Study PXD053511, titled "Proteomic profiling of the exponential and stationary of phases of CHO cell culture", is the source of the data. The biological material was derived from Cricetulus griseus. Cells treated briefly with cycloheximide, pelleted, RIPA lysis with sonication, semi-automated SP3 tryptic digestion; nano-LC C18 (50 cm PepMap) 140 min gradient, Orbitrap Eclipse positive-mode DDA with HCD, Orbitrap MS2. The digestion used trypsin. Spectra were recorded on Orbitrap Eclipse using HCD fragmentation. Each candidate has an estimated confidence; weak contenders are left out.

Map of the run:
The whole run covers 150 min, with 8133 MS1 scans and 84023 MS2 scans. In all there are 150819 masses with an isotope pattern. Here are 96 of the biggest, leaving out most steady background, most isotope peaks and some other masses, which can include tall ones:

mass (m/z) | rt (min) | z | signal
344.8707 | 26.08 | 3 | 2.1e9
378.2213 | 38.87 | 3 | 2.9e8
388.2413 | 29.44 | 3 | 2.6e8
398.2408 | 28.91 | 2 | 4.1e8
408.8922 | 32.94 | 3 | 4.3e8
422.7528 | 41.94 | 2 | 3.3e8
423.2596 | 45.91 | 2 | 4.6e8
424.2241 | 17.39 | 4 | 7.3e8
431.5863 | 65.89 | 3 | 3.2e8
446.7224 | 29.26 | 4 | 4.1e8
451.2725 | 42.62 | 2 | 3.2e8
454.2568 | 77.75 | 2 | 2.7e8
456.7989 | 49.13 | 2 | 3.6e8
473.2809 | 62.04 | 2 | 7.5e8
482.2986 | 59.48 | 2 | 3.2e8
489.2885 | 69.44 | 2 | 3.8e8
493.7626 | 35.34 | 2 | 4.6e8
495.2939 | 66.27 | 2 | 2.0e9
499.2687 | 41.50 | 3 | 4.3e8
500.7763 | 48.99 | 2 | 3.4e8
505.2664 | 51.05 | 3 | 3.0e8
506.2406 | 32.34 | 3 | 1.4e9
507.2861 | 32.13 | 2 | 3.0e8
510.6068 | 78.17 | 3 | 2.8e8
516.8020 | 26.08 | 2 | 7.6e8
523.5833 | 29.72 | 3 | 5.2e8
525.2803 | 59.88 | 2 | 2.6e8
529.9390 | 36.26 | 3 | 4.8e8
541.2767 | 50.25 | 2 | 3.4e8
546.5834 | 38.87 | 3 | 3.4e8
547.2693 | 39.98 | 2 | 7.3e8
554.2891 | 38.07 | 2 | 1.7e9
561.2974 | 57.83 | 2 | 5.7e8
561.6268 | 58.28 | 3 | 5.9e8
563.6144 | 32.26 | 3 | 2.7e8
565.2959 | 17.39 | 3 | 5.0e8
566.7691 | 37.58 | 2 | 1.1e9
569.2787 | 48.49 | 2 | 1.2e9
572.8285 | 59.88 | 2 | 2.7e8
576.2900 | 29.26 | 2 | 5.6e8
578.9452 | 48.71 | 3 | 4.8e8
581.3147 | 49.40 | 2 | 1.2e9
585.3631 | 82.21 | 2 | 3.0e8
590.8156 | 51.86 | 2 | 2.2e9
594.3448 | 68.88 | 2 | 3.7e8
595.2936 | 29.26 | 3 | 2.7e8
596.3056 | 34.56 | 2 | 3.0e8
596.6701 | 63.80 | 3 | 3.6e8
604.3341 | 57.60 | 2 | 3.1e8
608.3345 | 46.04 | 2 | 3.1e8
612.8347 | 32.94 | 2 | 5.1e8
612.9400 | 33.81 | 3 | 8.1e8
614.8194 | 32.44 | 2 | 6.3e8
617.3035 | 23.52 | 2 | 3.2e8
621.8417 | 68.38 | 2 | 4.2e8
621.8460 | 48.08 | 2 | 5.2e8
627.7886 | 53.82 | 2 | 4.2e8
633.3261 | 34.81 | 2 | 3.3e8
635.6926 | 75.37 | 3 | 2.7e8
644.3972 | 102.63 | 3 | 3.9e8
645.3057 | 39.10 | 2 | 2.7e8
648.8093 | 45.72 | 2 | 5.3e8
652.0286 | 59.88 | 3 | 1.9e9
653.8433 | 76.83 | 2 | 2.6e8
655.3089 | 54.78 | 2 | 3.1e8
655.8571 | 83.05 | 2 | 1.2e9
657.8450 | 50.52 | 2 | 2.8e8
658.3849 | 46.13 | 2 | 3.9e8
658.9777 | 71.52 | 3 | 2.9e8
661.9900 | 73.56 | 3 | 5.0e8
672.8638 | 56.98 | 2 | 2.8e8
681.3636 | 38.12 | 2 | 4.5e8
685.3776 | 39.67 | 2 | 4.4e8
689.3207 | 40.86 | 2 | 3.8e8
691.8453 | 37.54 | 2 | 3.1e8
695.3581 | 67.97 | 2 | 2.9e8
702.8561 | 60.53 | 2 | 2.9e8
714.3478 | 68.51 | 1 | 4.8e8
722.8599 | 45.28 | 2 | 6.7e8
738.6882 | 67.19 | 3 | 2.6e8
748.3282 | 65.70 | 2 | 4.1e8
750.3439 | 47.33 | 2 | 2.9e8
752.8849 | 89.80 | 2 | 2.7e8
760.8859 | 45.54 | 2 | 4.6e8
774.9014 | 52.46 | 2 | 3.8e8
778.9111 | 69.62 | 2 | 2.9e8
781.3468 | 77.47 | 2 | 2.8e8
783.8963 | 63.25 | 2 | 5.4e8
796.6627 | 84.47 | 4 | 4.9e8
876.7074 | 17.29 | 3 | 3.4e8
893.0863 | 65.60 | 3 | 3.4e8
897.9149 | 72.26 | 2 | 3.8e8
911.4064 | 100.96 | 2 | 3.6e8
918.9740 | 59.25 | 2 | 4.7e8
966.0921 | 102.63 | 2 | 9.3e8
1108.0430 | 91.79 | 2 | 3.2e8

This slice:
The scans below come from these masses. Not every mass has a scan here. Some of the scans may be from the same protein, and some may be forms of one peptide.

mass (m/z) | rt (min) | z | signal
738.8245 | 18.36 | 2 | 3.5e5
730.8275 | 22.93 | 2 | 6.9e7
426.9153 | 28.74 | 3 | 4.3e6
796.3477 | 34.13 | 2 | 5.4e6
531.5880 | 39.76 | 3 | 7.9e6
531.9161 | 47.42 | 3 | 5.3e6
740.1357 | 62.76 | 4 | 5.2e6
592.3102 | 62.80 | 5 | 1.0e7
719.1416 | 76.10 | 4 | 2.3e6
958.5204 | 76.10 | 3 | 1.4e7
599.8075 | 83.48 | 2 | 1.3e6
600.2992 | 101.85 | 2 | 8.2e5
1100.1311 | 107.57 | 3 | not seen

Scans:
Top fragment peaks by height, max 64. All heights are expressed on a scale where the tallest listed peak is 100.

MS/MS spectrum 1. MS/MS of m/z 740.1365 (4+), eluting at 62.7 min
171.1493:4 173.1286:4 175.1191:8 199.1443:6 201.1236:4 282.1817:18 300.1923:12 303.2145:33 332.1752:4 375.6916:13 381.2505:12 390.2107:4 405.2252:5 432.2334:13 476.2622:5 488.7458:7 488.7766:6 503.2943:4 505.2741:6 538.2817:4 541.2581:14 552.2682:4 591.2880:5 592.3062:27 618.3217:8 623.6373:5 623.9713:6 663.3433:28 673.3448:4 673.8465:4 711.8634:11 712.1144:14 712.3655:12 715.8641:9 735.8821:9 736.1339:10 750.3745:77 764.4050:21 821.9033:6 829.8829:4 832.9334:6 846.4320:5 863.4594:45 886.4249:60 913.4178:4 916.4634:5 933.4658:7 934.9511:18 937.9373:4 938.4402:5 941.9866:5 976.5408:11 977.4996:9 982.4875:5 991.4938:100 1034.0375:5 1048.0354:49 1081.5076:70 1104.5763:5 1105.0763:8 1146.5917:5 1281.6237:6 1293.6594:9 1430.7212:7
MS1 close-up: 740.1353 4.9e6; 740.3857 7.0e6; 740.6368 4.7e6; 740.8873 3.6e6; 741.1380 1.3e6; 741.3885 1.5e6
ID: LPGHAGSINEVAFHPDEPIILSASSDKR
Match confidence: 99%
Source protein: U5 small nuclear ribonucleoprotein 40 kDa protein (Snrnp40, A0A8C2LIM2)
Peak annotations:
* 173.1286 = int. SI-CO
* 175.1191 = y1
* 201.1236 = int. SI
* 303.2145 = y2
* 332.1752 = y6^2
* 375.6916 = y7^2
* 405.2252 = b4
* 432.2334 = y8^2
* 476.2622 = b5
* 488.7458 = b10^2
* 488.7766 = y9^2
* 505.2741 = y4
* 538.2817 = b11^2
* 552.2682 = int. PDEPI
* 591.2880 = b17^3
* 592.3062 = y5
* 623.6373 = b18^3
* 623.9713 = b18^3 13C
* 663.3433 = y6
* 673.3448 = y25^4
* 711.8634 = y27^4
* 712.1144 = y27^4 13C
* 712.3655 = y27^4 13C2
* 715.8641 = b14^2
* 735.8821 = precursor-NH3^4
* 736.1339 = precursor-NH3^4 13C
* 750.3745 = y7
* 764.4050 = y14^2
* 821.9033 = b16^2
* 832.9334 = y15^2
* 846.4320 = y8-NH3
* 863.4594 = y8
* 886.4249 = b17^2
* 916.4634 = y26^3
* 933.4658 = y17-NH3^2
* 934.9511 = b18^2
* 941.9866 = y17^2
* 976.5408 = y9
* 982.4875 = b19-H2O^2
* 991.4938 = b19^2
* 1048.0354 = b20^2
* 1104.5763 = b21^2
* 1105.0763 = b21^2 13C
* 1146.5917 = b12
* 1293.6594 = b13
* 1430.7212 = b14

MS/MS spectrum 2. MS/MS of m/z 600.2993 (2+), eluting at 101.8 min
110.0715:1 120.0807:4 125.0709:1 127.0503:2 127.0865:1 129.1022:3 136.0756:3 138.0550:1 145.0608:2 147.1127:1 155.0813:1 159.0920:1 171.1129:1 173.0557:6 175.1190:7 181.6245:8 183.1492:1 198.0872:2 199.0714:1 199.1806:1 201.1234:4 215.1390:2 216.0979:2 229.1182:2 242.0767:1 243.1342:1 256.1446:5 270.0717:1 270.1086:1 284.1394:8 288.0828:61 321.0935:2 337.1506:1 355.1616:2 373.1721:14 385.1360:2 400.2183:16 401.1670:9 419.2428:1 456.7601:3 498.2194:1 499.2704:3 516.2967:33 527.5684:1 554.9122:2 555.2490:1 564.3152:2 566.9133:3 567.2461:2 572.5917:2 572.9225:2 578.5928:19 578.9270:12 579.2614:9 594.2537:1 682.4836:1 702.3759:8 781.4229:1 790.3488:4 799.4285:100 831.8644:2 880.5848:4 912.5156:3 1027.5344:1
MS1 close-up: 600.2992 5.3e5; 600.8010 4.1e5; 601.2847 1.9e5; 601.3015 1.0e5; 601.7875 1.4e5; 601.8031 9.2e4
ID: N(+0.98)GDLPWPMLR
Match confidence: 98%
Source protein: Dihydrofolate reductase (DHFR, Q2MH30)
Peak annotations:
* 145.0608 = a2
* 159.0920 = W immonium
* 173.0557 = b2
* 175.1190 = y1
* 201.1234 = int. DL-CO
* 229.1182 = int. DL
* 256.1446 = int. PW-CO
* 270.0717 = b3-H2O
* 284.1394 = int. PW
* 288.0828 = b3
* 373.1721 = a4
* 400.2183 = y6^2
* 401.1670 = b4
* 419.2428 = y3
* 456.7601 = y7^2
* 498.2194 = b5
* 499.2704 = y4-NH3
* 516.2967 = y4
* 702.3759 = y5
* 799.4285 = y6
* 912.5156 = y7
* 1027.5344 = y8

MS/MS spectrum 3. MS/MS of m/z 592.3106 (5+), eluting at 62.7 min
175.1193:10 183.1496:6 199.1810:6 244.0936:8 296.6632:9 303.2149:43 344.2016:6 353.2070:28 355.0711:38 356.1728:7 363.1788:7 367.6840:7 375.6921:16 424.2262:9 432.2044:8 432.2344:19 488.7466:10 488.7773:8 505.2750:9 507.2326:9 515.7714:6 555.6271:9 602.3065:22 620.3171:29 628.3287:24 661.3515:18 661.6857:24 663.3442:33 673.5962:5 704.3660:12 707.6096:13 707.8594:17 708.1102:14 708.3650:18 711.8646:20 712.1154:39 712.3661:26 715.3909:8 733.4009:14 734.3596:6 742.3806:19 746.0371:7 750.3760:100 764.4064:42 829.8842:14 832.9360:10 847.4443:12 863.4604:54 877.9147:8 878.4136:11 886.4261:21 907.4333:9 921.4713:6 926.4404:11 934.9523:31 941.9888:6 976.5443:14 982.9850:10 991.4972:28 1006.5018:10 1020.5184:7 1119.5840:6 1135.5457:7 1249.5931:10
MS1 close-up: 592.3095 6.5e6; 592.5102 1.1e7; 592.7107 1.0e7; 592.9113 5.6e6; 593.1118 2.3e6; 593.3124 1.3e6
Same neutral mass as scan 1, at another charge and at about the same time. Shared peaks include scan 1's y7^2, y8, y8^2, y9, y9^2, y14^2, y15^2 and y17^2.
ID: LPGHAGSINEVAFHPDEPIILSASSDKR
Match confidence: 99%
Source protein: U5 small nuclear ribonucleoprotein 40 kDa protein (Snrnp40, A0A8C2LIM2)
Peak annotations:
* 175.1193 = y1
* 183.1496 = a2
* 244.0936 = int. NE
* 303.2149 = y2
* 356.1728 = int. AFH
* 363.1788 = int. PGHA
* 375.6921 = y7^2
* 424.2262 = b9^2
* 432.2344 = y8^2
* 488.7466 = b10^2
* 488.7773 = y9^2
* 505.2750 = y4
* 507.2326 = int. PGHAGS
* 555.6271 = y15^3
* 602.3065 = b7-H2O
* 620.3171 = b7
* 628.3287 = y17^3
* 661.3515 = y18^3
* 661.6857 = y18^3 13C
* 663.3442 = y6
* 704.3660 = y19^3
* 715.3909 = b8-H2O
* 733.4009 = b8
* 742.3806 = y20^3
* 750.3760 = y7
* 764.4064 = y14^2
* 832.9360 = y15^2
* 847.4443 = b9
* 863.4604 = y8
* 877.9147 = b17-NH3^2
* 878.4136 = b17-NH3^2 13C
* 886.4261 = b17^2
* 926.4404 = b18-NH3^2
* 934.9523 = b18^2
* 941.9888 = y17^2
* 976.5443 = y9
* 982.9850 = b19-NH3^2
* 991.4972 = b19^2

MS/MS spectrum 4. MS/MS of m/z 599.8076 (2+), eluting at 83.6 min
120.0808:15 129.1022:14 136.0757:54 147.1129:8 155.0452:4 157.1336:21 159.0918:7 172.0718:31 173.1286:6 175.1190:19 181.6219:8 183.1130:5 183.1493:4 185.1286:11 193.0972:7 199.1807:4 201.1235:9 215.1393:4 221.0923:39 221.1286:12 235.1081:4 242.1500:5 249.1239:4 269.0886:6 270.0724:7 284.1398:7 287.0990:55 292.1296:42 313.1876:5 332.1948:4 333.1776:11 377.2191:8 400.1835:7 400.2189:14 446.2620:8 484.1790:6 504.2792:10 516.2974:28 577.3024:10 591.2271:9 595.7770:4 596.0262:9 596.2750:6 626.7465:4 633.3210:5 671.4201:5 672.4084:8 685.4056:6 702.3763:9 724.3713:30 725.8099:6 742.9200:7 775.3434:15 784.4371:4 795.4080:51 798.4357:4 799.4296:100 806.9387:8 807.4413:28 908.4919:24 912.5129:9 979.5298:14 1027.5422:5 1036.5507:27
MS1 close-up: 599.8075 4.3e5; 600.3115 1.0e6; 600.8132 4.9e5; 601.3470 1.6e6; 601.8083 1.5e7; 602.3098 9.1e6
Against scan 2, this peptide measures about 0.98 Da lighter. Shared peaks include that scan's y1, y4, y5, y6, y6^2, y7 and y8. Shifted by that mass: scan 2's b2 to 172.0718, b3 to 287.0990, b4 to 400.1835.
ID: NGDLPWPMLR
Match confidence: 99%
Source protein: Dihydrofolate reductase (DHFR, Q2MH30)
Peak annotations:
* 155.0452 = b2-NH3
* 159.0918 = W immonium
* 172.0718 = b2
* 175.1190 = y1
* 269.0886 = b3-H2O
* 270.0724 = b3-NH3
* 287.0990 = b3
* 400.1835 = b4
* 400.2189 = y6^2
* 516.2974 = y4
* 702.3763 = y5
* 799.4296 = y6
* 912.5129 = y7
* 1027.5422 = y8
Probably co-isolated: YGALAFMLGEK [z=2] - y1 147.1129, b2 221.0923, b3 292.1296, y3 333.1776, y4 446.2620, y5 577.3024, y6 724.3713, y7 795.4080, y8 908.4919, y9 979.5298, y10 1036.5507

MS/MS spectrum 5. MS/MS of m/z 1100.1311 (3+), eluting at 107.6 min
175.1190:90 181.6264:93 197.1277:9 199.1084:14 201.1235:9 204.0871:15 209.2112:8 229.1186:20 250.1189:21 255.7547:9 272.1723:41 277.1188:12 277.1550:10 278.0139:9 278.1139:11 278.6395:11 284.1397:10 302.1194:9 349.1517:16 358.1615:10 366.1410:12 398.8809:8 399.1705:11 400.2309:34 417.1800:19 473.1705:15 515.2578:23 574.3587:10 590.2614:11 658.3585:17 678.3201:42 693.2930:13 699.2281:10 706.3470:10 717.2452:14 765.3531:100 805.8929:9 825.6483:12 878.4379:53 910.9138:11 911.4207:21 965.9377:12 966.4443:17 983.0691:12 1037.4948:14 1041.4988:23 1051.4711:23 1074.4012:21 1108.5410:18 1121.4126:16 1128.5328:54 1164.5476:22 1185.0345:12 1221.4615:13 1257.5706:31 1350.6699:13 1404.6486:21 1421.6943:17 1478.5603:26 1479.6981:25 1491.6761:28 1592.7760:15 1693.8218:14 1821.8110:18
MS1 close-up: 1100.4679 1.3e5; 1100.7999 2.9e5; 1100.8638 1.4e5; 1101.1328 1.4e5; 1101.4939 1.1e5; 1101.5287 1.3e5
ID: VEEPDMEDEFEQPTMSFESYLSYDQPR
Match confidence: 99%
Source protein: Elongin-A (Rpl11, A0A8C2MP66)
Peak annotations:
* 175.1190 = y1
* 199.1084 = int. PT
* 201.1235 = a2
* 229.1186 = b2
* 272.1723 = y2
* 277.1188 = int. EF
* 277.1550 = int. YL
* 358.1615 = b3
* 400.2309 = y3
* 417.1800 = int. PTMS
* 473.1705 = int. EPDM
* 515.2578 = y4
* 678.3201 = y5
* 693.2930 = int. PTMSFE
* 717.2452 = int. PDMEDE
* 765.3531 = y6
* 878.4379 = y7
* 910.9138 = y15^2
* 911.4207 = y15^2 13C
* 965.9377 = y16-H2O^2
* 966.4443 = y16-H2O^2 13C
* 1041.4988 = y8
* 1074.4012 = b9
* 1128.5328 = y9
* 1221.4615 = b10
* 1257.5706 = y10
* 1404.6486 = y11
* 1478.5603 = b12
* 1491.6761 = y12

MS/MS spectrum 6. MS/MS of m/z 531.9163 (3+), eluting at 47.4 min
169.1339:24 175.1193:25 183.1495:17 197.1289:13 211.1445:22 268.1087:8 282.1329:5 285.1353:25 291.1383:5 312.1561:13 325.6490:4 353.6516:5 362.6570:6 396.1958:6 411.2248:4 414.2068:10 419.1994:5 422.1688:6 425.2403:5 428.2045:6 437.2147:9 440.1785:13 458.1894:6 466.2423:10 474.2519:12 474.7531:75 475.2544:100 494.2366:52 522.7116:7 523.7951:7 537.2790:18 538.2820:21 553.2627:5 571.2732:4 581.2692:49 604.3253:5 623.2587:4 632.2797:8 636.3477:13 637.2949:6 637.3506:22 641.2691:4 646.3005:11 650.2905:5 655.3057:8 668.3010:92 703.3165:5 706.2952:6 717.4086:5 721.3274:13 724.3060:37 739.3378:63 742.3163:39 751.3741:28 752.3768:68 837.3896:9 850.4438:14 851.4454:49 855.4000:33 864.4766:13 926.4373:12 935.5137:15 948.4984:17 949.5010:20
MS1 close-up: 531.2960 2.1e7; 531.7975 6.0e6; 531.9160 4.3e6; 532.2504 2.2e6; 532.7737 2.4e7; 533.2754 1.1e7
ID: FHPN(+0.98)GSTLASSGFDR
Match confidence: 90%
Source protein: U5 small nuclear ribonucleoprotein 40 kDa protein (Snrnp40, A0A8C2LIM2)
Peak annotations:
* 175.1193 = y1
* 282.1329 = y5-H2O^2
* 285.1353 = b2
* 291.1383 = y5^2
* 325.6490 = y6-H2O^2
* 362.6570 = b7-H2O^2
* 428.2045 = b8^2
* 437.2147 = y3
* 458.1894 = int. PN(+0.98)GST
* 494.2366 = y4
* 571.2732 = int. PN(+0.98)GSTL
* 581.2692 = y5
* 623.2587 = b6-H2O
* 641.2691 = b6
* 646.3005 = y13-H2O^2
* 650.2905 = y6-H2O
* 655.3057 = y13^2
* 668.3010 = y6
* 721.3274 = y7-H2O
* 724.3060 = b7-H2O
* 739.3378 = y7
* 742.3163 = b7
* 837.3896 = b8-H2O
* 855.4000 = b8
* 926.4373 = b9

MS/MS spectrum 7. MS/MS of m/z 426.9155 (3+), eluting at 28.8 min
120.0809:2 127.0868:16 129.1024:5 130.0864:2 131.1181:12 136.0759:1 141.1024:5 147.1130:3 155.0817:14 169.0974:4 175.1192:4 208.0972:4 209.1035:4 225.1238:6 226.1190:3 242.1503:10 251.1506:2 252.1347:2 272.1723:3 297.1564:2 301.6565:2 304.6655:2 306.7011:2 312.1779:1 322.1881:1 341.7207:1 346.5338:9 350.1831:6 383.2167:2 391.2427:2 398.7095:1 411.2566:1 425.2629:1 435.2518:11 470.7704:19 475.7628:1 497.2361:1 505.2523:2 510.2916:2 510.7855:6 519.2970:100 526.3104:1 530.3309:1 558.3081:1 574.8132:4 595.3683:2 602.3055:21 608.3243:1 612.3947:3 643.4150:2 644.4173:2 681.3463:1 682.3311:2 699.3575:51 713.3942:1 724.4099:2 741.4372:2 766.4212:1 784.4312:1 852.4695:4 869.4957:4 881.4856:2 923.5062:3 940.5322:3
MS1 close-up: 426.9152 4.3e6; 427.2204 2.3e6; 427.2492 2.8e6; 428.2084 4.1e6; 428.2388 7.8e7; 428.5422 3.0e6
ID: LQPAGAEAIRPR
Match confidence: 99%
Source protein: Elongin-A (Rpl11, A0A8C2MP66)
Peak annotations:
* 141.1024 = int. PA-CO
* 169.0974 = int. PA
* 175.1192 = y1
* 225.1238 = b2-NH3
* 226.1190 = int. QP
* 242.1503 = b2
* 272.1723 = y2
* 297.1564 = int. QPA
* 306.7011 = y5^2
* 346.5338 = y10^3
* 435.2518 = y8^2
* 470.7704 = y9^2
* 497.2361 = int. PAGAEA
* 510.2916 = y10-H2O^2
* 510.7855 = y10-NH3^2
* 519.2970 = y10^2
* 574.8132 = y11-NH3^2
* 595.3683 = y5-NH3
* 612.3947 = y5
* 724.4099 = y6-NH3
* 741.4372 = y6
* 852.4695 = y8-NH3
* 869.4957 = y8
* 923.5062 = y9-NH3
* 940.5322 = y9
Probably co-isolated: GPPPSWGR [z=2] - b2 155.0817, b3 252.1347, y4 505.2523, y5 602.3055, y6 699.3575

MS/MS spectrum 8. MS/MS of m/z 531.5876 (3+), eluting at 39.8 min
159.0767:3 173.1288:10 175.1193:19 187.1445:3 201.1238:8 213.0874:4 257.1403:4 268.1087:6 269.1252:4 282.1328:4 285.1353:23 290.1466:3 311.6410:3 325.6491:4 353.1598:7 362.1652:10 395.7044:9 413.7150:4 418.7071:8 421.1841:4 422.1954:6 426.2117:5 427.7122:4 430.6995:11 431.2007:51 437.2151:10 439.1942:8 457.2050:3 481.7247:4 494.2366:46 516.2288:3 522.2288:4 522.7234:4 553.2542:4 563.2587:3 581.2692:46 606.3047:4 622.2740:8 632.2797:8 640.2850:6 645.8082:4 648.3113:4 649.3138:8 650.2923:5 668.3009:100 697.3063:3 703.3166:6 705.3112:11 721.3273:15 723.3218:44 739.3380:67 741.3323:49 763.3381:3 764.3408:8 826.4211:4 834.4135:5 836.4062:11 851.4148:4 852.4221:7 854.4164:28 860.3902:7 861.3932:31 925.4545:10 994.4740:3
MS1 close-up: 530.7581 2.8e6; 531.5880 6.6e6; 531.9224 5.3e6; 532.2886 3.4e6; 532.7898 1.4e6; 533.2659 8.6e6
Relative to scan 6, the neutral mass is about 0.99 Da lighter. Recurring here: that scan's b2, y1, y3, y4, y5, y6 and y7. Shifted by that mass, divided by the ion's charge: that scan's b6 to 640.2850, b7 to 741.3323, b8 to 854.4164, b8^2 to 427.7122, b9 to 925.4545.
ID: FHPNGSTLASSGFDR
Match confidence: 99%
Source protein: U5 small nuclear ribonucleoprotein 40 kDa protein (Snrnp40, A0A8C2LIM2)
Peak annotations:
* 159.0767 = int. AS
* 175.1193 = y1
* 257.1403 = a2
* 269.1252 = int. PNG
* 282.1328 = y5-H2O^2
* 285.1353 = b2
* 290.1466 = y2
* 311.6410 = b6-H2O^2
* 325.6491 = y6-H2O^2
* 362.1652 = b7-H2O^2
* 418.7071 = b8-H2O^2
* 427.7122 = b8^2
* 437.2151 = y3
* 457.2050 = int. PNGST
* 494.2366 = y4
* 553.2542 = b5
* 563.2587 = y5-H2O
* 581.2692 = y5
* 622.2740 = b6-H2O
* 640.2850 = b6
* 645.8082 = y13-H2O^2
* 650.2923 = y6-H2O
* 668.3009 = y6
* 721.3273 = y7-H2O
* 723.3218 = b7-H2O
* 739.3380 = y7
* 741.3323 = b7
* 826.4211 = a8
* 834.4135 = y8-H2O
* 836.4062 = b8-H2O
* 852.4221 = y8
* 854.4164 = b8
* 925.4545 = b9
* 994.4740 = b10-H2O

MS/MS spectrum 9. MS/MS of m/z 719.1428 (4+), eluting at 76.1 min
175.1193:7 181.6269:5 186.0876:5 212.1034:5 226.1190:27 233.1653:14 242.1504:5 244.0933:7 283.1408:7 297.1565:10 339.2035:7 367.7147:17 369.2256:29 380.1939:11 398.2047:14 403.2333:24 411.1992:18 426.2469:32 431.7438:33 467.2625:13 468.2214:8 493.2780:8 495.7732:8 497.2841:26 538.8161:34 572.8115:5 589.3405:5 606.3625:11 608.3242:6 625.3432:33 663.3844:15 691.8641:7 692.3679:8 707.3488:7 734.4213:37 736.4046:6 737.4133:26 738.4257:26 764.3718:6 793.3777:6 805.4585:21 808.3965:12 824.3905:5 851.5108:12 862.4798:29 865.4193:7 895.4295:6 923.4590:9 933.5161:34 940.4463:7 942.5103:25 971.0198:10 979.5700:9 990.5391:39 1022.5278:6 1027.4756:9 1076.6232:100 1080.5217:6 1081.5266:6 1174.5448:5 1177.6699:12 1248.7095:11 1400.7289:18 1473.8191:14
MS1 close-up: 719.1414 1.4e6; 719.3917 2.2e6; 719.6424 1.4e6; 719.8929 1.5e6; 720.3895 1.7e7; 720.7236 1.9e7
ID: HELLLGAAGAGPGAGQPQATPGALLQAGPPR
Match confidence: 99%
Source protein: U5 small nuclear ribonucleoprotein 40 kDa protein (Snrnp40, A0A8C2LIM2)
Peak annotations:
* 175.1193 = y1
* 186.0876 = int. GQ
* 212.1034 = int. GPG
* 226.1190 = int. QP
* 242.1504 = int. LQ
* 283.1408 = int. GQP
* 297.1565 = int. PQA
* 339.2035 = int. PGAL
* 367.7147 = b7^2
* 369.2256 = y3
* 380.1939 = b3
* 398.2047 = int. PQAT
* 403.2333 = b8^2
* 411.1992 = int. GQPQ
* 426.2469 = y4
* 431.7438 = b9^2
* 467.2625 = b10^2
* 493.2780 = b4
* 495.7732 = b11^2
* 497.2841 = y5
* 538.8161 = y11^2
* 572.8115 = b13^2
* 589.3405 = y12^2
* 606.3625 = b5
* 608.3242 = b14^2
* 625.3432 = y6
* 663.3844 = b6
* 691.8641 = b16-H2O^2
* 692.3679 = b16-H2O^2 13C
* 734.4213 = b7
* 737.4133 = y15^2
* 738.4257 = y7
* 805.4585 = b8
* 851.5108 = y8
* 862.4798 = b9
* 933.5161 = b10
* 942.5103 = y20^2
* 971.0198 = y21^2
* 979.5700 = y10
* 990.5391 = b11
* 1076.6232 = y11
* 1177.6699 = y12
* 1248.7095 = y13
* 1400.7289 = b16
* 1473.8191 = y15

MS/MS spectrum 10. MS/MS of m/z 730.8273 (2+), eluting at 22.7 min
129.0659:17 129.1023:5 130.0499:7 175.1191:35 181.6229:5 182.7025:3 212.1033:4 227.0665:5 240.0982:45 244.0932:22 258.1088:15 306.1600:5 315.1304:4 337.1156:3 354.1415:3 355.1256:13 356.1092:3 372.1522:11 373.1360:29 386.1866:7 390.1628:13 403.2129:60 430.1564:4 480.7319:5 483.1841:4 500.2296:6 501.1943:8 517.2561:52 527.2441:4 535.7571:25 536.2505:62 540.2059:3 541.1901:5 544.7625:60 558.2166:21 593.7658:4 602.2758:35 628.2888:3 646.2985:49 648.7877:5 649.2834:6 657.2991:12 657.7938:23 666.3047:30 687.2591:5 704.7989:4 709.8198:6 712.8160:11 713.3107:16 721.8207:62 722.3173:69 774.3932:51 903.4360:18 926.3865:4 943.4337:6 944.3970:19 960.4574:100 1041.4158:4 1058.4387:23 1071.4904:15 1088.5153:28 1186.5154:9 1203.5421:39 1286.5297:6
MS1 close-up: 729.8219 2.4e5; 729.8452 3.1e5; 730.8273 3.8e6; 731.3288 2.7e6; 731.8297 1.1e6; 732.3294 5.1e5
ID: (+42.01)-SQDQGEKENPMR
Match confidence: 99%
Source protein: Elongin-A (Rpl11, A0A8C2MP66)
Peak annotations:
* 130.0499 = b1
* 175.1191 = y1
* 212.1033 = int. NP
* 240.0982 = b2-H2O
* 244.0932 = int. QD
* 258.1088 = b2
* 306.1600 = y2
* 315.1304 = int. QGE
* 355.1256 = b3-H2O
* 356.1092 = b3-NH3
* 372.1522 = int. QDQ
* 373.1360 = b3
* 386.1866 = y3-NH3
* 403.2129 = y3
* 430.1564 = int. DQGE
* 480.7319 = y8^2
* 483.1841 = b4-H2O
* 500.2296 = y4-NH3
* 501.1943 = b4
* 517.2561 = y4
* 535.7571 = y9-H2O^2
* 536.2505 = y9-NH3^2
* 540.2059 = b5-H2O
* 541.1901 = b5-NH3
* 544.7625 = y9^2
* 558.2166 = b5
* 593.7658 = y10-NH3^2
* 602.2758 = y10^2
* 628.2888 = y5-H2O
* 646.2985 = y5
* 657.2991 = y11-H2O^2
* 657.7938 = y11-NH3^2
* 666.3047 = y11^2
* 687.2591 = b6
* 721.8207 = precursor-H2O^2
* 722.3173 = precursor-NH3^2
* 774.3932 = y6
* 903.4360 = y7
* 926.3865 = b8-H2O
* 943.4337 = y8-NH3
* 944.3970 = b8
* 960.4574 = y8
* 1041.4158 = b9-NH3
* 1058.4387 = b9
* 1071.4904 = y9-NH3
* 1088.5153 = y9
* 1186.5154 = y10-NH3
* 1203.5421 = y10
* 1286.5297 = b11

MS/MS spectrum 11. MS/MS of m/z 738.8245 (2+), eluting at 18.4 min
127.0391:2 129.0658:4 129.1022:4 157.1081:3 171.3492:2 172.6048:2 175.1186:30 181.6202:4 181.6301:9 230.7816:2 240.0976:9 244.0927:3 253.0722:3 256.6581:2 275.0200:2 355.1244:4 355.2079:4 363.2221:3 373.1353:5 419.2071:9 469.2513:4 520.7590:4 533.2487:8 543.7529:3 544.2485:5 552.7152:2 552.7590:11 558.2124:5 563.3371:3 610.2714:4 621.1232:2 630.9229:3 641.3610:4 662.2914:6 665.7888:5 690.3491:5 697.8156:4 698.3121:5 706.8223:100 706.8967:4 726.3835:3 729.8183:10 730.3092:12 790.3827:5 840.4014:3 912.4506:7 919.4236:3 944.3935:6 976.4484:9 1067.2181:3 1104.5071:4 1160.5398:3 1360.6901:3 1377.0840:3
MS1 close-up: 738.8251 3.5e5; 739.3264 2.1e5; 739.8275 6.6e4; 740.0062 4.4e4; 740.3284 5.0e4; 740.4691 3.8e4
Compared with scan 10, this peptide measures about 15.99 Da heavier. Shared peaks include scan 10's b3, b5, b8 and y1. Shifted by that mass: that scan's y3 to 419.2071, y4 to 533.2487, y5 to 662.2914, y6 to 790.3827, y7 to 919.4236.
ID: (+42.01)-SQDQGEKENPM(+15.99)R
Match confidence: 99%
Source protein: Elongin-A (Rpl11, A0A8C2MP66)
Peak annotations:
* 157.1081 = y1-H2O
* 175.1186 = y1
* 240.0976 = b2-H2O
* 244.0927 = int. QD
* 355.1244 = b3-H2O
* 355.2079 = y3-CH4SO
* 373.1353 = b3
* 419.2071 = y3
* 469.2513 = y4-CH4SO
* 520.7590 = y9-CH4SO^2
* 533.2487 = y4
* 543.7529 = y9-H2O^2
* 544.2485 = y9-NH3^2
* 552.7590 = y9^2
* 558.2124 = b5
* 610.2714 = y10^2
* 662.2914 = y5
* 665.7888 = y11-NH3^2
* 706.8223 = precursor-CH4SO^2
* 726.3835 = y6-CH4SO
* 729.8183 = precursor-H2O^2
* 730.3092 = precursor-NH3^2
* 790.3827 = y6
* 912.4506 = y8-CH4SO
* 919.4236 = y7
* 944.3935 = b8
* 976.4484 = y8
* 1104.5071 = y9

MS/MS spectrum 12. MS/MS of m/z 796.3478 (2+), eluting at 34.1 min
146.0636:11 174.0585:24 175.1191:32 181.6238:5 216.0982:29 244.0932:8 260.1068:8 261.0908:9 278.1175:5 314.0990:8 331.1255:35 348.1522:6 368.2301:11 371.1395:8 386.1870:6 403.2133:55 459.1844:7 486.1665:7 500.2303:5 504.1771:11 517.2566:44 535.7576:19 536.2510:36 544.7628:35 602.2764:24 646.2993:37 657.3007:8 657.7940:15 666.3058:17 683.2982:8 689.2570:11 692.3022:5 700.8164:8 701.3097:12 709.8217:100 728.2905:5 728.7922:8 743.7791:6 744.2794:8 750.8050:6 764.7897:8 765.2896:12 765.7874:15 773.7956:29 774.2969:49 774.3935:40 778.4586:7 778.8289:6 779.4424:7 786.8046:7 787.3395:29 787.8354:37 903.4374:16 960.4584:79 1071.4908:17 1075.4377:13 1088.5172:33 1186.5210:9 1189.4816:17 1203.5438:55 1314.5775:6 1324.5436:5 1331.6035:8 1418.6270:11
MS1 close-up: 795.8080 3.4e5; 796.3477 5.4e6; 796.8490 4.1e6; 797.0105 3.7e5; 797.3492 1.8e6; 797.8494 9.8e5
Relative to scan 10, this peptide measures about 131.04 Da heavier. The peaks in common include scan 10's y6, y7, y8, y9, y9^2, y10, y10^2 and y11^2. Shifted by that mass: scan 10's b1 to 261.0908 (b2 here), b3 to 504.1771 (b4 here), b5 to 689.2570 (b6 here), b8 to 1075.4377 (b9 here), b9 to 1189.4816 (b10 here).
ID: (+42.01)-MSQDQGEKENPMR
Match confidence: 99%
Source protein: Elongin-A (Rpl11, A0A8C2MP66)
Peak annotations:
* 146.0636 = a1
* 174.0585 = b1
* 175.1191 = y1
* 216.0982 = int. SQ
* 244.0932 = int. QD
* 261.0908 = b2
* 331.1255 = int. SQD
* 371.1395 = b3-H2O
* 386.1870 = y3-NH3
* 403.2133 = y3
* 459.1844 = int. SQDQ
* 486.1665 = b4-H2O
* 500.2303 = y4-NH3
* 504.1771 = b4
* 517.2566 = y4
* 535.7576 = y9-H2O^2
* 536.2510 = y9-NH3^2
* 544.7628 = y9^2
* 602.2764 = y10^2
* 646.2993 = y5
* 657.3007 = y11-H2O^2
* 657.7940 = y11-NH3^2
* 666.3058 = y11^2
* 689.2570 = b6
* 700.8164 = y12-H2O^2
* 701.3097 = y12-NH3^2
* 709.8217 = y12^2
* 774.3935 = y6
* 787.3395 = precursor-H2O^2
* 787.8354 = precursor-NH3^2
* 903.4374 = y7
* 960.4584 = y8
* 1071.4908 = y9-NH3
* 1075.4377 = b9
* 1088.5172 = y9
* 1186.5210 = y10-NH3
* 1189.4816 = b10
* 1203.5438 = y10
* 1314.5775 = y11-NH3
* 1331.6035 = y11
* 1418.6270 = y12

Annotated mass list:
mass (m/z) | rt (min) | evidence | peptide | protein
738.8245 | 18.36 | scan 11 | (+42.01)-SQDQGEKENPM(+15.99)R | Rpl11
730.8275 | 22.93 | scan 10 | (+42.01)-SQDQGEKENPMR | Rpl11
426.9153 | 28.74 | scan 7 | LQPAGAEAIRPR | Rpl11
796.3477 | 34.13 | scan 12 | (+42.01)-MSQDQGEKENPMR | Rpl11
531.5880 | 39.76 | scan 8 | FHPNGSTLASSGFDR | Snrnp40
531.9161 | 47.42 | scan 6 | FHPN(+0.98)GSTLASSGFDR | Snrnp40
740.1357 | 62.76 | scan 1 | LPGHAGSINEVAFHPDEPIILSASSDKR | Snrnp40
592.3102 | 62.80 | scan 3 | LPGHAGSINEVAFHPDEPIILSASSDKR | Snrnp40
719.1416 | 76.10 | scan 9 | HELLLGAAGAGPGAGQPQATPGALLQAGPPR | Snrnp40
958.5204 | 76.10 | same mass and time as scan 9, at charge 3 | HELLLGAAGAGPGAGQPQATPGALLQAGPPR | Snrnp40
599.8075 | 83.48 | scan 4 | NGDLPWPMLR | DHFR
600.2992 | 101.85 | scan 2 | N(+0.98)GDLPWPMLR | DHFR
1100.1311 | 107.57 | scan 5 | VEEPDMEDEFEQPTMSFESYLSYDQPR | Rpl11

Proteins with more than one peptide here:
- Scans 1, 3, 6, 8 and 9: 3 peptides of U5 small nuclear ribonucleoprotein 40 kDa protein (Snrnp40, A0A8C2LIM2). These scans cover residues 22-52, 75-89 and 324-351 of its 358 residues.
- Scans 5, 7, 10, 11 and 12: 4 peptides of Elongin-A (Rpl11, A0A8C2MP66). These scans cover residues 1-13, 496-522 and 570-581 of its 882 residues.